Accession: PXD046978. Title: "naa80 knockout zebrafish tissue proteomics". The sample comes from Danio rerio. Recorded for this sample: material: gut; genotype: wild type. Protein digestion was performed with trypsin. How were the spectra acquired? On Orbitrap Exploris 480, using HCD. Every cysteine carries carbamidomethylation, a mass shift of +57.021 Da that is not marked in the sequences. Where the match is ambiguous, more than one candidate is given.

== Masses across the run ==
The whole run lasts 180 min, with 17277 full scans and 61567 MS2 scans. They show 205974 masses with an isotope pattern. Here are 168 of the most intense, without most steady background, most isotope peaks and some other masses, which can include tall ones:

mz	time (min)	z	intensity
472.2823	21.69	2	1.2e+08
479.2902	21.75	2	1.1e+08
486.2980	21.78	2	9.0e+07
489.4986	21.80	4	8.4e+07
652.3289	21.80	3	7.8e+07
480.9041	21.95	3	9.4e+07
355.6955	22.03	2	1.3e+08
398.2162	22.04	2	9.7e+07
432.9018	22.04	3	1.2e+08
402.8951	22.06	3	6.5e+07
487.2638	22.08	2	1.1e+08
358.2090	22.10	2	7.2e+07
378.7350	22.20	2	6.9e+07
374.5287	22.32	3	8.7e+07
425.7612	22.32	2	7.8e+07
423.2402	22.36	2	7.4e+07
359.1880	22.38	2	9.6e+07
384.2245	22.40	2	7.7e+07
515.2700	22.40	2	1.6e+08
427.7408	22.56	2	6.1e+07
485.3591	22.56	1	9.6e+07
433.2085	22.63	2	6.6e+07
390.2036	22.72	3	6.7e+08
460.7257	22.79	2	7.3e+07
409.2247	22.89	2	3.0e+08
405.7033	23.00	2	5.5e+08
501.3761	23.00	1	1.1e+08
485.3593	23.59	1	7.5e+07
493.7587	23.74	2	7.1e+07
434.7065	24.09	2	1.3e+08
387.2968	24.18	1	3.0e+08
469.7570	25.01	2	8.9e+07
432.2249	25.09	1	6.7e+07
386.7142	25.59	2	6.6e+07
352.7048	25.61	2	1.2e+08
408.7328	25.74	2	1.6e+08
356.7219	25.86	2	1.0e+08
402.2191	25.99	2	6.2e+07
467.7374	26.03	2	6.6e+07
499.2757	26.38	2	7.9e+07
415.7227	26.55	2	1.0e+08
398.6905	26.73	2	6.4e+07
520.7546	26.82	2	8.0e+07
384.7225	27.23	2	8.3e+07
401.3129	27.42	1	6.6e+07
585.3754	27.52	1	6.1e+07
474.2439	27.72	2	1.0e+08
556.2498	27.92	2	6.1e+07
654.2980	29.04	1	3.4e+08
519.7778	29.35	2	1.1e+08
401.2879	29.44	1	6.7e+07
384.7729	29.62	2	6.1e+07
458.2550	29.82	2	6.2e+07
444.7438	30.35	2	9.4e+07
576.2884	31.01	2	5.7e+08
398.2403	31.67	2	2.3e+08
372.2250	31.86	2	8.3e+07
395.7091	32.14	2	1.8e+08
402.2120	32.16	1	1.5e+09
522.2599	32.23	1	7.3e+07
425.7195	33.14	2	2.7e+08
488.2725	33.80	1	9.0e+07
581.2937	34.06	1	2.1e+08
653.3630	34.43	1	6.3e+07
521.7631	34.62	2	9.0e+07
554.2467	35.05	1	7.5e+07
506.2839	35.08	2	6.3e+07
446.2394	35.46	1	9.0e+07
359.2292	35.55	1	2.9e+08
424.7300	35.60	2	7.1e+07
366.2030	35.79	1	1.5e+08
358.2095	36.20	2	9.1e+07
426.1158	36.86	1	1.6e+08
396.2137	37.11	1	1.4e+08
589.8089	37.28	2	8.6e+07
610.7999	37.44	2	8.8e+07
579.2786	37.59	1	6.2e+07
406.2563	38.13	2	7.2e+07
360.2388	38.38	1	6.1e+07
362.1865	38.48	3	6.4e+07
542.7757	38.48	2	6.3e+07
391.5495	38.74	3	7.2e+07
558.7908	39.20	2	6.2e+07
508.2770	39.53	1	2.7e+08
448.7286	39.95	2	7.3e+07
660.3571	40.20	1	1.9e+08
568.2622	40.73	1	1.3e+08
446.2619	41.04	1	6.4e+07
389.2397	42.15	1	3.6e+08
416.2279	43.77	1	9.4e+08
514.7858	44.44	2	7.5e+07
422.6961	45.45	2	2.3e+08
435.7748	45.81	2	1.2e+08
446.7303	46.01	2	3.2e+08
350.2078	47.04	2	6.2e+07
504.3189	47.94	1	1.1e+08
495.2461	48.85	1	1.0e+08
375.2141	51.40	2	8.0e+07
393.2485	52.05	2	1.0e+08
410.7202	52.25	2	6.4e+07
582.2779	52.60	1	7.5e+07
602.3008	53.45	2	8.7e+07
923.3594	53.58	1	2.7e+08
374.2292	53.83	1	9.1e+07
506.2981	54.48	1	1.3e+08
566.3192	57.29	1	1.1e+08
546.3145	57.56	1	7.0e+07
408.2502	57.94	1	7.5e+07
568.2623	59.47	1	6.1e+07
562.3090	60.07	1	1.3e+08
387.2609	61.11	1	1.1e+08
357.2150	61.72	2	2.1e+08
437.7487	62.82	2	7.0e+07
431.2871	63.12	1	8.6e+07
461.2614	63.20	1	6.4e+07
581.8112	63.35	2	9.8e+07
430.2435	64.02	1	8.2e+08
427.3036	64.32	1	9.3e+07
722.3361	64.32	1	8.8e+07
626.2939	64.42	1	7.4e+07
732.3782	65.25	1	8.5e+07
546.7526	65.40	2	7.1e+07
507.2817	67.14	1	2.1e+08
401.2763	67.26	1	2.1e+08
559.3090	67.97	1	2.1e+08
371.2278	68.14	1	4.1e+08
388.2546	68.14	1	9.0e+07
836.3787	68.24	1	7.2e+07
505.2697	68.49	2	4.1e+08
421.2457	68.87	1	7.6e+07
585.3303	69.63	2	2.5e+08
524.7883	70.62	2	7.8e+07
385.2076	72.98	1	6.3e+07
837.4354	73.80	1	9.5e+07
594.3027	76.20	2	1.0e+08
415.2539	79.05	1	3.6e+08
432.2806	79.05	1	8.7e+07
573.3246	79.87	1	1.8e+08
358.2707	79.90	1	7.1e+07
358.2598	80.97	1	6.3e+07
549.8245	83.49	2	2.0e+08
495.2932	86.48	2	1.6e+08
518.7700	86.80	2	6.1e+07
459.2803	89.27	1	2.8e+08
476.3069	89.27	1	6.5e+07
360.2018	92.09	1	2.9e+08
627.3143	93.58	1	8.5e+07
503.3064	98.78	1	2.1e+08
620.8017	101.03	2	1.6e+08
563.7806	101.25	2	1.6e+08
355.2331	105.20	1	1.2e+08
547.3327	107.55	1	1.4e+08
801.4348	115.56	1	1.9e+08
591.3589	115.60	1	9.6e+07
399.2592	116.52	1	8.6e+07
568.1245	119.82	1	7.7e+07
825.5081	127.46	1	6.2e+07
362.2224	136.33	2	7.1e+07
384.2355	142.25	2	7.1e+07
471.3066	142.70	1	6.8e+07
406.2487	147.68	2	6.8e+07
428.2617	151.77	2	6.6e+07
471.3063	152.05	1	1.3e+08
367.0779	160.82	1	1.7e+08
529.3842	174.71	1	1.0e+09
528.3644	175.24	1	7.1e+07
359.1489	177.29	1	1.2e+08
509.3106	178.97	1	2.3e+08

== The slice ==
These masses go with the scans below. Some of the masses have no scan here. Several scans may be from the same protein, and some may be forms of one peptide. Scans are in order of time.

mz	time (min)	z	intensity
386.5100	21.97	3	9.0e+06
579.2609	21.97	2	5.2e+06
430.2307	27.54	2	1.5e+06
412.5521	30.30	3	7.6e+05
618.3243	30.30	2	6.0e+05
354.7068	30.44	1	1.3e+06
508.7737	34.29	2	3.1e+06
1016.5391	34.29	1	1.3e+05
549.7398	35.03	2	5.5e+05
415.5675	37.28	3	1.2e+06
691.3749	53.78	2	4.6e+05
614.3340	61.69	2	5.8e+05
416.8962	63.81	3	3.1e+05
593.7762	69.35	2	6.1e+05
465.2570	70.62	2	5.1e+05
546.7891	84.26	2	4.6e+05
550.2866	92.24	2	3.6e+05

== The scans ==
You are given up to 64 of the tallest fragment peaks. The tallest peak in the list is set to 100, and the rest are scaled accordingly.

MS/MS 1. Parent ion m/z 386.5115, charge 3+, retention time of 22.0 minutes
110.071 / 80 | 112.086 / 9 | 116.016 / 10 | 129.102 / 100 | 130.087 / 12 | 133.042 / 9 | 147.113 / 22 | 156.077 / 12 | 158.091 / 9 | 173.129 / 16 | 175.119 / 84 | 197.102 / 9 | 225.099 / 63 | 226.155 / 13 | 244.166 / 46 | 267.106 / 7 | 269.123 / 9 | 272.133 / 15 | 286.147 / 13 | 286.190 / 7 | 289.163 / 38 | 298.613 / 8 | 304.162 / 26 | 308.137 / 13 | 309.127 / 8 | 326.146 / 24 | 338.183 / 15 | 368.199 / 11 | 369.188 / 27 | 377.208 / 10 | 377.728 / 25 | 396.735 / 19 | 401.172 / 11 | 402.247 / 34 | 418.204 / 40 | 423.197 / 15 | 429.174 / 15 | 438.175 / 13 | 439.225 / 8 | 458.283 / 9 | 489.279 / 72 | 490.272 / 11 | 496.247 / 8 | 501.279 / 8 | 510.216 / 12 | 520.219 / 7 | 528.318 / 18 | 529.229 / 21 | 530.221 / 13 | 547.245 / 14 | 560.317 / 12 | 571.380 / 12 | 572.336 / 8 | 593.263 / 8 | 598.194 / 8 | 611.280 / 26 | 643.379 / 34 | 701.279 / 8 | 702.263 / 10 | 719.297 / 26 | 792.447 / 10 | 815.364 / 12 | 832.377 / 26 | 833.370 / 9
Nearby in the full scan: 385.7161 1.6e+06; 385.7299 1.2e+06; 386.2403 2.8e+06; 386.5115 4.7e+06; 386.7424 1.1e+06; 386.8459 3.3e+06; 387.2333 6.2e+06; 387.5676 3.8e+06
Interpretation: TSHLGDENER
Estimated confidence: 0.99
Alternatives: n/a
Source protein: Retinoblastoma-binding protein 9 (rbbp9, Q1MT41)
Peak annotations: 110.071 [imm(H)], 112.086 [imm(R-NH3)], 158.091 [y1-NH3], 175.119 [y1], 286.147 [y2-H2O], 304.162 [y2], 308.137 [b3-H2O], 326.146 [b3], 338.183 [int SHL], 401.172 [y3-NH3], 418.204 [y3], 423.197 [int HLGD], 439.225 [b4], 496.247 [b5], 520.219 [y9-NH3^2], 529.229 [y4-H2O], 530.221 [y4-NH3], 547.245 [y4], 593.263 [b6-H2O], 611.280 [b6], 701.279 [y6-H2O], 702.263 [y6-NH3], 719.297 [y6], 815.364 [y7-NH3], 832.377 [y7]

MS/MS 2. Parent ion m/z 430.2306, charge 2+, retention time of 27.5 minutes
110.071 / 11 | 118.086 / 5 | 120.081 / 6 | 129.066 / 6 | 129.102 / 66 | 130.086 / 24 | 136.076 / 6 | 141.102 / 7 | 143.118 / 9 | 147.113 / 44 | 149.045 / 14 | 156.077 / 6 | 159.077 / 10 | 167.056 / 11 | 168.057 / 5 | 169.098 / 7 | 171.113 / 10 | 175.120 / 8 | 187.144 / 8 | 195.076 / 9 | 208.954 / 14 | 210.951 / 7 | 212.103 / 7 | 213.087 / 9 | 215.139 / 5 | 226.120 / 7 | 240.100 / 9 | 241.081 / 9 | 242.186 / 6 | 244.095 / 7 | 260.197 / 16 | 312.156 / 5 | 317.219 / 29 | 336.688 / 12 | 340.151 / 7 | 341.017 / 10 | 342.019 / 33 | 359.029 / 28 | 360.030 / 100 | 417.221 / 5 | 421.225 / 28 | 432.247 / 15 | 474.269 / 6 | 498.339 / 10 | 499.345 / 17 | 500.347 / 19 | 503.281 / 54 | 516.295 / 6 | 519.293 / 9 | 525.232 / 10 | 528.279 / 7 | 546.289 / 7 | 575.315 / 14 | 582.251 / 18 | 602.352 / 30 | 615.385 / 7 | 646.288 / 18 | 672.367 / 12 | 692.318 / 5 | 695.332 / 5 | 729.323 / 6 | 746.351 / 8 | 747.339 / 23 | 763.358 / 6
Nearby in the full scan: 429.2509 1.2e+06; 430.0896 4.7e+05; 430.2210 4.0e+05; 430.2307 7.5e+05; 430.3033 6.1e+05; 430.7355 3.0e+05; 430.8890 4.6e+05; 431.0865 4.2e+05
Interpretation: QEVADGLK
Estimated confidence: 0.99
Alternatives: n/a
Source protein: Retinoblastoma-binding protein 9 (rbbp9, Q1MT41)
Peak annotations: 129.102 [y1-H2O], 130.086 [y1-NH3], 147.113 [y1], 240.100 [b2-H2O], 241.081 [b2-NH3], 242.186 [y2-H2O], 244.095 [int ADG], 260.197 [y2], 317.219 [y3], 340.151 [b3-NH3], 421.225 [parent-H2O^2], 432.247 [y4], 503.281 [y5], 525.232 [b5-H2O], 582.251 [b6-H2O], 602.352 [y6], 695.332 [b7-H2O]

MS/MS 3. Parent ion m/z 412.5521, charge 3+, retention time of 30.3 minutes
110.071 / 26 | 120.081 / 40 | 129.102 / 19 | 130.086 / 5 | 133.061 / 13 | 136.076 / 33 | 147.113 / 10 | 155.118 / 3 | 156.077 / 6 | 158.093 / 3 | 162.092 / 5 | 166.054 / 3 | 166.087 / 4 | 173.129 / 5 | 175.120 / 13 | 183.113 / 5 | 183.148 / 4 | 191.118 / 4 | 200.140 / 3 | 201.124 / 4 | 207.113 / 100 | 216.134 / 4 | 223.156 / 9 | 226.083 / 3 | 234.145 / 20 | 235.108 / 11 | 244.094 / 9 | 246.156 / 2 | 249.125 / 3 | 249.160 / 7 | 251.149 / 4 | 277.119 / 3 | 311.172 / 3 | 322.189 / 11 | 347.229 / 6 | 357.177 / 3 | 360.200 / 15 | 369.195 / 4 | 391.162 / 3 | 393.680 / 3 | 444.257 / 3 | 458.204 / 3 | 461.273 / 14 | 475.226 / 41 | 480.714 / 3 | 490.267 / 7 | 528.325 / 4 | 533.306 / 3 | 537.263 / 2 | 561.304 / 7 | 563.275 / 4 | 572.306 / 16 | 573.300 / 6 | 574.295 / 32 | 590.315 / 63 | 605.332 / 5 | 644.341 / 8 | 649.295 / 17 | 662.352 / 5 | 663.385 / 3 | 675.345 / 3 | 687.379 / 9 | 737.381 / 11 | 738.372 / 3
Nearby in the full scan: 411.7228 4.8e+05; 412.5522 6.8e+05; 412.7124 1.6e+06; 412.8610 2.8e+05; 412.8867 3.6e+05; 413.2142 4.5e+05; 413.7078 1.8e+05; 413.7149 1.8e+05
Interpretation: KVFDATVDNAR
Estimated confidence: 0.99
Alternatives: n/a
Source protein: Keratin, type I cytoskeletal 18b (krt18b, Q6PHE4) (or a close relative)
Peak annotations: 120.081 [imm(F)], 158.093 [y1-NH3], 175.120 [y1], 246.156 [y2], 360.200 [y3], 458.204 [y4-NH3], 475.226 [y4], 490.267 [b4], 533.306 [a5], 561.304 [b5], 574.295 [y5], 644.341 [b6-H2O], 662.352 [b6], 675.345 [y6]

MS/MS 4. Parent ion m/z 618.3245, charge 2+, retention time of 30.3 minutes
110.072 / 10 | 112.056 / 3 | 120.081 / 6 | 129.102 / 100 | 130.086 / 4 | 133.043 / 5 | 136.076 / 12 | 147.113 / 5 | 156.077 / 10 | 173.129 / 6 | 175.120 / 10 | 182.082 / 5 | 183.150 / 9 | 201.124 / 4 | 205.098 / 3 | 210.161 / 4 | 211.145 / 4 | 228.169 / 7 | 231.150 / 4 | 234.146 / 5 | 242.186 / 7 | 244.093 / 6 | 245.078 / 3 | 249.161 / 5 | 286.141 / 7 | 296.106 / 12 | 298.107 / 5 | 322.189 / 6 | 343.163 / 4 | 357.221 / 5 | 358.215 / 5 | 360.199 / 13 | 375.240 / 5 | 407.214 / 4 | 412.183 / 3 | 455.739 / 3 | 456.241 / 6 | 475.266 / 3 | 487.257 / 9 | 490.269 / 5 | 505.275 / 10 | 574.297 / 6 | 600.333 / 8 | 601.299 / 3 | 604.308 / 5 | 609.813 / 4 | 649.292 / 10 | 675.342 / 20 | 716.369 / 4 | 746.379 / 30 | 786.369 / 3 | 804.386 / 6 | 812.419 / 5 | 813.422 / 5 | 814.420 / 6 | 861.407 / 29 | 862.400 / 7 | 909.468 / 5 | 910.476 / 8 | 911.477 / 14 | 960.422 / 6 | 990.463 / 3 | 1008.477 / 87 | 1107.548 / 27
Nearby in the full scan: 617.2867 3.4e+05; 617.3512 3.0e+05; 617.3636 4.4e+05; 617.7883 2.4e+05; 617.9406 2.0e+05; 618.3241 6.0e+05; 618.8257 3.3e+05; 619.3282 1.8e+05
Same neutral mass as scan 3, at another charge and at about the same time. The peaks in common include that scan's b4, y1, y3, y5 and y6.
Interpretation: KVFDATVDNAR
Estimated confidence: 0.99
Alternatives: n/a
Source protein: Keratin, type I cytoskeletal 18b (krt18b, Q6PHE4) (or a close relative)
Peak annotations: 120.081 [imm(F)], 173.129 [int TV-CO], 175.120 [y1], 201.124 [int TV], 210.161 [b2-H2O], 211.145 [b2-NH3], 228.169 [b2], 358.215 [b3-NH3], 360.199 [y3], 375.240 [b3], 490.269 [b4], 574.297 [y5], 609.813 [parent-NH3^2], 675.342 [y6], 746.379 [y7], 861.407 [y8], 990.463 [y9-H2O], 1008.477 [y9], 1107.548 [y10]

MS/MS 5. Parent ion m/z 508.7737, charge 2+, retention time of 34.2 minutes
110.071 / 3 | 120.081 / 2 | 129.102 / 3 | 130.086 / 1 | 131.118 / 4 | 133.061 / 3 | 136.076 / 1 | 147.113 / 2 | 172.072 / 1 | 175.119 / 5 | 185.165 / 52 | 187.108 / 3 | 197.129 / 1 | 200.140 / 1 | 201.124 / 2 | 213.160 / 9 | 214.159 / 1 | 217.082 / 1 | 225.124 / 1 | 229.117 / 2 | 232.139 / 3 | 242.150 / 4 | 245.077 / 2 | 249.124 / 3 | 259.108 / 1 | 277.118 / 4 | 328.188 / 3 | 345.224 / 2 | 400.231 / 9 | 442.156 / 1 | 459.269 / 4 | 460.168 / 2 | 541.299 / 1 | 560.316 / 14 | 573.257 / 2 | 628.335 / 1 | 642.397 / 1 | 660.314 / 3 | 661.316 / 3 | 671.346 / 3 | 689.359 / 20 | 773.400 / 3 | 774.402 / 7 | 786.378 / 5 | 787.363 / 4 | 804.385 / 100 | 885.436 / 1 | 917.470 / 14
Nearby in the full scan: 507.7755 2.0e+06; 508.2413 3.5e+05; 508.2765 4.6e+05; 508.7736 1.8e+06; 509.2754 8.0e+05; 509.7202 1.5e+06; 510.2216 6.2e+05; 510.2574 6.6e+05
Interpretation: VIDETNIGR
Estimated confidence: 0.99
Alternatives: n/a
Source protein: Keratin, type I cytoskeletal 18b (krt18b, Q6PHE4) (or a close relative)
Peak annotations: 175.119 [y1], 185.165 [a2], 201.124 [int ID-CO], 213.160 [b2], 217.082 [int DE-CO], 229.117 [int ID], 232.139 [y2], 245.077 [int DE], 328.188 [b3], 345.224 [y3], 459.269 [y4], 460.168 [int DETN], 560.316 [y5], 671.346 [y6-H2O], 689.359 [y6], 786.378 [y7-H2O], 787.363 [y7-NH3], 804.385 [y7], 917.470 [y8]

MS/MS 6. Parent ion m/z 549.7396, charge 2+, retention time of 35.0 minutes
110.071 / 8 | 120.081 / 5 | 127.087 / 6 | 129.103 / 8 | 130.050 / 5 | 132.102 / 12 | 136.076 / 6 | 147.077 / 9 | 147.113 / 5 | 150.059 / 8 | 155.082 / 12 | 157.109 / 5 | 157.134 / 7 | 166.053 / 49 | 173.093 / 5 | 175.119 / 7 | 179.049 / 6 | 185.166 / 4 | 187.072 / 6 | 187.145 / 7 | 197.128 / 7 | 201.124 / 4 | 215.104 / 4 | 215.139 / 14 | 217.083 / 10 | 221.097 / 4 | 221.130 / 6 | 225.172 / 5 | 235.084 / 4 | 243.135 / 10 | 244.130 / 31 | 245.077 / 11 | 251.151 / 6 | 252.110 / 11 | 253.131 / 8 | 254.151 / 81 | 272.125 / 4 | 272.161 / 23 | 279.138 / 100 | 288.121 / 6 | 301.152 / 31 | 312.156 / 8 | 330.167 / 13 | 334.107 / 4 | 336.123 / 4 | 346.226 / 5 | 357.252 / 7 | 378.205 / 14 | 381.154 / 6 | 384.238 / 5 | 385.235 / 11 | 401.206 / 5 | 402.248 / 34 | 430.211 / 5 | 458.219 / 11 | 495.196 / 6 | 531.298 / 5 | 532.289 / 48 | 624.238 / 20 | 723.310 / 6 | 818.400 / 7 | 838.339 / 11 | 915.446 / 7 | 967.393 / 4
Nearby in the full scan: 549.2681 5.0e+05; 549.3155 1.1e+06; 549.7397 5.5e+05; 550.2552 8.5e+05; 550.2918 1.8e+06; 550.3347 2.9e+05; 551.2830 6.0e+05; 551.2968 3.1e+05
Interpretation: NHENEVDEL
Estimated confidence: 0.90
Alternatives: n/a
Source protein: Keratin, type I cytoskeletal 18b (krt18b, Q6PHE4) (or a close relative)
Peak annotations: 110.071 [imm(H)], 132.102 [y1], 235.084 [b2-NH3], 243.135 [y2-H2O], 252.110 [b2], 381.154 [b3], 495.196 [b4], 624.238 [b5], 723.310 [b6], 838.339 [b7]

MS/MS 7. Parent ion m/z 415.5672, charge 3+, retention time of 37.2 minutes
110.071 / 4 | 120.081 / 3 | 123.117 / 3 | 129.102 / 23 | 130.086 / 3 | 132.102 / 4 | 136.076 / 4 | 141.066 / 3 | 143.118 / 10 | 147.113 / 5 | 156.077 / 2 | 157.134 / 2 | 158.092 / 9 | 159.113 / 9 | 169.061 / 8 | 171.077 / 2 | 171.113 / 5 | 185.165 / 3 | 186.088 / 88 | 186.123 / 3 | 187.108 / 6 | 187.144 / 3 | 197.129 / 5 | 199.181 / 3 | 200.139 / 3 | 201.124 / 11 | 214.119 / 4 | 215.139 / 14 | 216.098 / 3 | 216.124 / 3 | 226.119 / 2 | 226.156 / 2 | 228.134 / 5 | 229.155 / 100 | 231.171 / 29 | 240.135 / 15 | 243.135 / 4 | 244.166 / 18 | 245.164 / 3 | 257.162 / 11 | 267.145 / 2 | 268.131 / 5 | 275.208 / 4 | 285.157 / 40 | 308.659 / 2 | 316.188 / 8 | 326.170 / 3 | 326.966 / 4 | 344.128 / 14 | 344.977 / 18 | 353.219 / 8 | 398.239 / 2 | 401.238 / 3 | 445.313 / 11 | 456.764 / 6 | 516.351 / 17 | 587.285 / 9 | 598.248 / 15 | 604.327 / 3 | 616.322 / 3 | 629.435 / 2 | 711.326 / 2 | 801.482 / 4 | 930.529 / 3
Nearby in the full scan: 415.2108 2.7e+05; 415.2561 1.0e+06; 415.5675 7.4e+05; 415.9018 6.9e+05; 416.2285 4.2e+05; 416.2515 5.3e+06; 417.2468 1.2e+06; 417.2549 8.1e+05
Interpretation: QSVEGDIAGLKK
Estimated confidence: 0.90
Alternatives: n/a
Source protein: Keratin, type I cytoskeletal 18b (krt18b, Q6PHE4) (or a close relative)
Peak annotations: 129.102 [y1-H2O], 130.086 [y1-NH3], 147.113 [y1], 216.098 [b2], 275.208 [y2], 445.313 [y4], 456.764 [y9-H2O^2], 516.351 [y5], 598.248 [b6-H2O], 629.435 [y6], 711.326 [b7-H2O], 801.482 [y8], 930.529 [y9]

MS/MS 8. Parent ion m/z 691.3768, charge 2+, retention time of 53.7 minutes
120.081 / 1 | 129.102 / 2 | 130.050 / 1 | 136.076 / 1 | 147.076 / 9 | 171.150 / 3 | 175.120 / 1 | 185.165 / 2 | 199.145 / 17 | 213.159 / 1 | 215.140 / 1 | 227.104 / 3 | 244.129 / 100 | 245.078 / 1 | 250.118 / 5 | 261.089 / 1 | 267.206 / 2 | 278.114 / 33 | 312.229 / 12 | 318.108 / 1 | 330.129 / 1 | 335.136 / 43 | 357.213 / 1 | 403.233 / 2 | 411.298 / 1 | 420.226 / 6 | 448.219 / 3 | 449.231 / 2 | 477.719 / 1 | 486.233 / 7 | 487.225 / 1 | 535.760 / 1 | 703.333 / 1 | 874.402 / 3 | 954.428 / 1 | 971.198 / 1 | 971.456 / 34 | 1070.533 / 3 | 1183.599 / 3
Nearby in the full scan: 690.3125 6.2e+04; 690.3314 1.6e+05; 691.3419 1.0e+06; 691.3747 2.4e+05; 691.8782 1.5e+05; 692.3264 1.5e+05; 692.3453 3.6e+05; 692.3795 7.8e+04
Interpretation: VVIVPGNGAGDVER
Estimated confidence: 0.99
Alternatives: n/a
Source protein: Retinoblastoma-binding protein 9 (rbbp9, Q1MT41)
Peak annotations: 171.150 [a2], 175.120 [y1], 199.145 [b2], 312.229 [b3], 403.233 [y3], 411.298 [b4], 477.719 [y10-NH3^2], 486.233 [y10^2], 535.760 [y11^2], 703.333 [y7], 874.402 [y9], 954.428 [y10-NH3], 971.456 [y10], 1070.533 [y11], 1183.599 [y12]

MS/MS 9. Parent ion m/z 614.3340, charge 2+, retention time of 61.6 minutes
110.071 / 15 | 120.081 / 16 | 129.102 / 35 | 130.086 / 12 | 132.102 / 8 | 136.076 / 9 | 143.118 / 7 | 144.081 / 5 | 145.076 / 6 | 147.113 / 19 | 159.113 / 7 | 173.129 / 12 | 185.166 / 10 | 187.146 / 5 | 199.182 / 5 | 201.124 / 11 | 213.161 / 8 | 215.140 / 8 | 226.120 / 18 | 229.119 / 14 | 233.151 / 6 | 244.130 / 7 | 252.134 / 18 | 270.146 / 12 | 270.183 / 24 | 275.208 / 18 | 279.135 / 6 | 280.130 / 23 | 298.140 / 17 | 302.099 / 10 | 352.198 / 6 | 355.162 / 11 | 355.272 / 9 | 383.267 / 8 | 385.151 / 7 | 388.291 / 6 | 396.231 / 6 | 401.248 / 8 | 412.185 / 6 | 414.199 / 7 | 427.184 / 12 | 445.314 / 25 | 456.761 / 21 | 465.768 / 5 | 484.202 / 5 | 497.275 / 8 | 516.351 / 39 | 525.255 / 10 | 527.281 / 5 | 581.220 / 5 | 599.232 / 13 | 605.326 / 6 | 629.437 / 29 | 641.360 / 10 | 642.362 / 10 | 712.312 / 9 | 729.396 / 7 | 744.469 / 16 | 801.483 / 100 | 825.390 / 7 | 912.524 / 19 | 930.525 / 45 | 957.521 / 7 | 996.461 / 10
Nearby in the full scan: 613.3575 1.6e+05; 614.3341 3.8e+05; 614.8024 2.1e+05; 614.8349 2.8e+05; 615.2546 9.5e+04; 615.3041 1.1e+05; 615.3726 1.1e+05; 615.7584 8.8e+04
Compared with scan 7, this peptide measures about 17.03 Da lighter. Shared peaks include scan 7's y1, y2, y4, y5, y6, y8 and y9.
Interpretation: [-17.0265]-QSVEGDIAGLKK
Estimated confidence: 0.99
Alternatives: n/a
Source protein: Keratin, type I cytoskeletal 18b (krt18b, Q6PHE4) (or a close relative)
Peak annotations: 129.102 [y1-H2O], 130.086 [y1-NH3], 147.113 [y1], 201.124 [int VE-CO], 229.119 [int VE], 270.146 [a3], 275.208 [y2], 280.130 [b3-H2O], 298.140 [b3], 302.099 [int EGD], 388.291 [y3], 401.248 [y8^2], 427.184 [b4], 445.314 [y4], 456.761 [y9-H2O^2], 465.768 [y9^2], 484.202 [b5], 516.351 [y5], 581.220 [b6-H2O], 599.232 [b6], 605.326 [parent-H2O^2], 629.437 [y6], 712.312 [b7], 744.469 [y7], 801.483 [y8], 912.524 [y9-H2O], 930.525 [y9]

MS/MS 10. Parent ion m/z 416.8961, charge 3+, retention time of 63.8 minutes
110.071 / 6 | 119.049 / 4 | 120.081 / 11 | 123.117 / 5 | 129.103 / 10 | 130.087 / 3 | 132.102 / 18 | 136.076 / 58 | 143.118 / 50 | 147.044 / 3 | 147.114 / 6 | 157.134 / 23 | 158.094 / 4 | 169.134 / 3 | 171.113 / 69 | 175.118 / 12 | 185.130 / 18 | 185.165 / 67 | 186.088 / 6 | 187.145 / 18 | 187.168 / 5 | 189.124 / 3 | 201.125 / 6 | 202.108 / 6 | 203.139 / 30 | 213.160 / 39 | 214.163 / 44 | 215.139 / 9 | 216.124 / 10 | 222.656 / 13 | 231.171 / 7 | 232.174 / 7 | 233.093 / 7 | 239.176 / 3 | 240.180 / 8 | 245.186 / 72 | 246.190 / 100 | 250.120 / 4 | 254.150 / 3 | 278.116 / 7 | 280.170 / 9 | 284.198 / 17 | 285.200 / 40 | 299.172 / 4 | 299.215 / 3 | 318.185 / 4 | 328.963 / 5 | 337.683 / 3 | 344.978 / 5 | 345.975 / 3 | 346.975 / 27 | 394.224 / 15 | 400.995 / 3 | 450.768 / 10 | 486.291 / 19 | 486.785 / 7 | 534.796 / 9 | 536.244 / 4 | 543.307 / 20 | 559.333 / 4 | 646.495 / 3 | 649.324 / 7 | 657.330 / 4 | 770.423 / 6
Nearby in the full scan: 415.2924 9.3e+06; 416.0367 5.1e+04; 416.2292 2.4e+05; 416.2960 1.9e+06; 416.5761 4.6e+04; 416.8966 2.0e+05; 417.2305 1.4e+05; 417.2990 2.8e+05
Interpretation: YNAILDDLRR
Estimated confidence: 0.99
Alternatives: n/a
Source protein: Keratin, type I cytoskeletal 18b (krt18b, Q6PHE4) (or a close relative)
Peak annotations: 136.076 [imm(Y)], 158.094 [y1-NH3], 175.118 [y1], 222.656 [y3^2], 250.120 [a2], 278.116 [b2], 280.170 [y4^2], 337.683 [y5^2], 394.224 [y6^2], 450.768 [y7^2], 486.291 [y8^2], 534.796 [y9-NH3^2], 543.307 [y9^2], 559.333 [y4], 657.330 [y5-NH3], 770.423 [y6-NH3]

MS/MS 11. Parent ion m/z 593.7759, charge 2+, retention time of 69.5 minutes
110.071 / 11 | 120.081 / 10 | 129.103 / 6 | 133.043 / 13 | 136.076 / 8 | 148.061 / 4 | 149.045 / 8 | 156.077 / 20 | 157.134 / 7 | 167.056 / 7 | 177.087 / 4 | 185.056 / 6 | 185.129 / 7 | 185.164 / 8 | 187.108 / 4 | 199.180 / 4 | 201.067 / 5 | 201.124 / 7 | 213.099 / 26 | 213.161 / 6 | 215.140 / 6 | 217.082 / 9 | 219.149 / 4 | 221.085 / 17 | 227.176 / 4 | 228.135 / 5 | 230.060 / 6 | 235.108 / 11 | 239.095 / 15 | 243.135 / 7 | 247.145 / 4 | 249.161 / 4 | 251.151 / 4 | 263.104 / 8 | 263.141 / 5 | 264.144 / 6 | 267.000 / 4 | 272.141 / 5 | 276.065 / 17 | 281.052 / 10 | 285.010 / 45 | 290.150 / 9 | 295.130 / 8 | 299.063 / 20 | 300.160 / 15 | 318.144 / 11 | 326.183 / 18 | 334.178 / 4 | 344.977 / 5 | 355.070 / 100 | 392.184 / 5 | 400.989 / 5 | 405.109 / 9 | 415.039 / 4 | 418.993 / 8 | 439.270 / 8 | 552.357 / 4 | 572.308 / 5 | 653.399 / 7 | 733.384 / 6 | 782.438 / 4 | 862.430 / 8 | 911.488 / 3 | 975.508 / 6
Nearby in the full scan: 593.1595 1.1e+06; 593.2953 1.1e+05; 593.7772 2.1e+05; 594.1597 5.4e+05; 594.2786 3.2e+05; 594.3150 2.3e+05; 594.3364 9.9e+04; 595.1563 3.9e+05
Interpretation: CDEETLIIGH
Estimated confidence: 0.99
Alternatives: n/a
Source protein: Retinoblastoma-binding protein 9 (rbbp9, Q1MT41)
Peak annotations: 110.071 [imm(H)], 133.043 [a1], 156.077 [y1], 213.099 [y2], 276.065 [b2], 326.183 [y3], 405.109 [b3], 439.270 [y4], 552.357 [y5], 653.399 [y6], 782.438 [y7], 911.488 [y8]

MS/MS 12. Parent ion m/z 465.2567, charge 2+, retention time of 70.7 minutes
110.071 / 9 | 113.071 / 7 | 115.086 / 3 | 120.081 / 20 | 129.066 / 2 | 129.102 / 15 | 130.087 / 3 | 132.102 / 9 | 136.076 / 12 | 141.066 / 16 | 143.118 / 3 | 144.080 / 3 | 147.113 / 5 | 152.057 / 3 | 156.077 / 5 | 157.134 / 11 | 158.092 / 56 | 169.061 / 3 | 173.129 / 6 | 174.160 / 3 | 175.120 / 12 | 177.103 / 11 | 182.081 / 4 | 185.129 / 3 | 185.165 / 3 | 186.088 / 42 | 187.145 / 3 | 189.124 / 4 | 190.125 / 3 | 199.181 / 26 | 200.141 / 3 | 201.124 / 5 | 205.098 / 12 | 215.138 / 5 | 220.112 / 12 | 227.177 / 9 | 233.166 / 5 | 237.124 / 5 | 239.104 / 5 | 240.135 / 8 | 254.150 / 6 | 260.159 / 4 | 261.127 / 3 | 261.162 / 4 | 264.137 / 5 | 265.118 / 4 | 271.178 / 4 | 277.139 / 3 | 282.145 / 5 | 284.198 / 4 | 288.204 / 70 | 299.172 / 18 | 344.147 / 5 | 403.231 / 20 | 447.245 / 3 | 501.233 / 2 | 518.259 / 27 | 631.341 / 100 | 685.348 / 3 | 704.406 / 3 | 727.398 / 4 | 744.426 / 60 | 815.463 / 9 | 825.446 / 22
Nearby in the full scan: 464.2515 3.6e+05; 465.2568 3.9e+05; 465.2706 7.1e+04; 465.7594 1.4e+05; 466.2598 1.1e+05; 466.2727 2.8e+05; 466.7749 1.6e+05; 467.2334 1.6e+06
Interpretation: NAILDDLR
Estimated confidence: 0.99
Alternatives: n/a
Source protein: Keratin, type I cytoskeletal 18b (krt18b, Q6PHE4) (or a close relative)
Peak annotations: 157.134 [int AI-CO], 158.092 [a2], 169.061 [b2-NH3], 175.120 [y1], 185.129 [int AI], 186.088 [b2], 199.181 [int IL-CO], 227.177 [int IL], 271.178 [a3], 282.145 [b3-NH3], 288.204 [y2], 299.172 [b3], 344.147 [int LDD], 403.231 [y3], 501.233 [y4-NH3], 518.259 [y4], 631.341 [y5], 727.398 [y6-NH3], 744.426 [y6], 815.463 [y7]

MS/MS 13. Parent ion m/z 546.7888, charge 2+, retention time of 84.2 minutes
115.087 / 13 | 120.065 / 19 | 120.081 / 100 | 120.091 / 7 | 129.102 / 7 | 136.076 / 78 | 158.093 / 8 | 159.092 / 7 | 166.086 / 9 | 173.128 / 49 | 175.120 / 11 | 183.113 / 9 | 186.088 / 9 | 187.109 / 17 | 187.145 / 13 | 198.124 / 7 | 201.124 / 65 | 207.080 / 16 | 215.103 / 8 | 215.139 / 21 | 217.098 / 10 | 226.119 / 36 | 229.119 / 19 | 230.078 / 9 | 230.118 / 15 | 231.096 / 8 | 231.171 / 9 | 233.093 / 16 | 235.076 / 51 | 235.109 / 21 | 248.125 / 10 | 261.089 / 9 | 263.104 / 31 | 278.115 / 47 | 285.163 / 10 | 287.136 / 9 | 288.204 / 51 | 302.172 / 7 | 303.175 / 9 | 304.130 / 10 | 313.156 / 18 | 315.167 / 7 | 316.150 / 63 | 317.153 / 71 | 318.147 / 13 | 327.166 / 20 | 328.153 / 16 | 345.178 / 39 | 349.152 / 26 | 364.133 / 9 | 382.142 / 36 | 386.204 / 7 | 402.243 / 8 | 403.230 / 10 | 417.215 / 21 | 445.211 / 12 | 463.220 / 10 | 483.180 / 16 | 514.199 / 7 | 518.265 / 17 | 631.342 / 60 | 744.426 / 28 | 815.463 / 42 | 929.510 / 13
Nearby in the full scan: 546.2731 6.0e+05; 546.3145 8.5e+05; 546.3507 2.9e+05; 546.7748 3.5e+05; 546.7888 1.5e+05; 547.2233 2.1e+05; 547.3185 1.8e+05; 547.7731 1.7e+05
Relative to scan 10, this peptide measures about 156.10 Da lighter. Shared peaks include that scan's b2 and y1. Moved by the same mass: that scan's y4 to 403.230 (y3 here).
Interpretation: YNAILDDLR
Estimated confidence: 0.99
Alternatives: n/a
Source protein: Keratin, type I cytoskeletal 18b (krt18b, Q6PHE4) (or a close relative)
Peak annotations: 136.076 [imm(Y)], 158.093 [y1-NH3], 175.120 [y1], 261.089 [b2-NH3], 278.115 [b2], 288.204 [y2], 349.152 [b3], 386.204 [y3-NH3], 403.230 [y3], 445.211 [b4-NH3], 631.342 [y5], 744.426 [y6], 815.463 [y7], 929.510 [y8]

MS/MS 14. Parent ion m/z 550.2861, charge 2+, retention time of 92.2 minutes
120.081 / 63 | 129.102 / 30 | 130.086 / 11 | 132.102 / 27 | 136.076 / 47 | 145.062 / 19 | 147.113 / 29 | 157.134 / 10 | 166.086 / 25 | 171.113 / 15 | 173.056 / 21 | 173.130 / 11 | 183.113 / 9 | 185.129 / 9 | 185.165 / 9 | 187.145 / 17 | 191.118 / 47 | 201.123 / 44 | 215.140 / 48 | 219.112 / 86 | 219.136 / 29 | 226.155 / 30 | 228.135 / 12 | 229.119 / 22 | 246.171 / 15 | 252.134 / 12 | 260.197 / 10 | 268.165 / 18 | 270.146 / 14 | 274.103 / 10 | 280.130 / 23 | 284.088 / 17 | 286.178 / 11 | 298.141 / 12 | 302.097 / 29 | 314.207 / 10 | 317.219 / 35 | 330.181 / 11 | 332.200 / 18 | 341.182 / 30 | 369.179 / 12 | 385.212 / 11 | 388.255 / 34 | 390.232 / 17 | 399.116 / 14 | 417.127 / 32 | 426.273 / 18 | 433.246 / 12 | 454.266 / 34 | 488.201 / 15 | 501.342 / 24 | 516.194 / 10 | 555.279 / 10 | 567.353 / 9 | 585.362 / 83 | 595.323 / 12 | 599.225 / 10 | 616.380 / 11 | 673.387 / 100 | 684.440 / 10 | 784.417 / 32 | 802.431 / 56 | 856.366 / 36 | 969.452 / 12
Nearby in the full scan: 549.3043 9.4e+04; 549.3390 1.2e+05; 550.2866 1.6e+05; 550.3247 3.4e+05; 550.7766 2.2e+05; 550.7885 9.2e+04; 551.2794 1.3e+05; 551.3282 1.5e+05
Against scan 9, this peptide measures about 128.10 Da lighter. Shared peaks include scan 9's b3, b6 and y1. Moved by the same mass: scan 9's y3 to 260.197 (y2 here), y4 to 317.219 (y3 here), y5 to 388.255 (y4 here), y6 to 501.342 (y5 here), y8 to 673.387 (y7 here).
Interpretation: [-17.0265]-QSVEGDIAGLK
Estimated confidence: 0.99
Alternatives: n/a
Source protein: Keratin, type I cytoskeletal 18b (krt18b, Q6PHE4) (or a close relative)
Peak annotations: 129.102 [y1-H2O], 130.086 [y1-NH3], 147.113 [y1], 260.197 [y2], 270.146 [a3], 280.130 [b3-H2O], 284.088 [int EGD-H2O], 298.141 [b3], 302.097 [int EGD], 317.219 [y3], 388.255 [y4], 501.342 [y5], 599.225 [b6], 673.387 [y7], 784.417 [y8-H2O], 802.431 [y8]

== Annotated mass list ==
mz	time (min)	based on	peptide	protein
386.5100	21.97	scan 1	TSHLGDENER	rbbp9
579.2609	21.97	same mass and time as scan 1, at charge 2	TSHLGDENER	rbbp9
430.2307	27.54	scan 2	QEVADGLK	rbbp9
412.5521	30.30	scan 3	KVFDATVDNAR	krt18b (or a close relative)
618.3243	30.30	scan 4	KVFDATVDNAR	krt18b (or a close relative)
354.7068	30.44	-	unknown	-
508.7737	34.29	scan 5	VIDETNIGR	krt18b (or a close relative)
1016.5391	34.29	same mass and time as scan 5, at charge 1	VIDETNIGR	krt18b (or a close relative)
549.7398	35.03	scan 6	NHENEVDEL	krt18b (or a close relative)
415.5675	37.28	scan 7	QSVEGDIAGLKK	krt18b (or a close relative)
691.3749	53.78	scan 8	VVIVPGNGAGDVER	rbbp9
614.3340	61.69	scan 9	[-17.0265]-QSVEGDIAGLKK	krt18b (or a close relative)
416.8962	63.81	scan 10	YNAILDDLRR	krt18b (or a close relative)
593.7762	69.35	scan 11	CDEETLIIGH	rbbp9
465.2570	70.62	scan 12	NAILDDLR	krt18b (or a close relative)
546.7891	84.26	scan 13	YNAILDDLR	krt18b (or a close relative)
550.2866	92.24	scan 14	[-17.0265]-QSVEGDIAGLK	krt18b (or a close relative)

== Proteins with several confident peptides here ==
- Scans 1, 2, 8 and 11: 4 peptides of Retinoblastoma-binding protein 9 (rbbp9, Q1MT41). These scans cover residues 6-19, 64-73, 99-108 and 146-153 of its 184 residues.
- Scans 3, 4, 5, 6, 7, 9, 10, 12, 13 and 14: 8 peptides of Keratin, type I cytoskeletal 18b (krt18b, Q6PHE4). These scans cover residues 137-157, 184-204 and 224-232 of its 405 residues.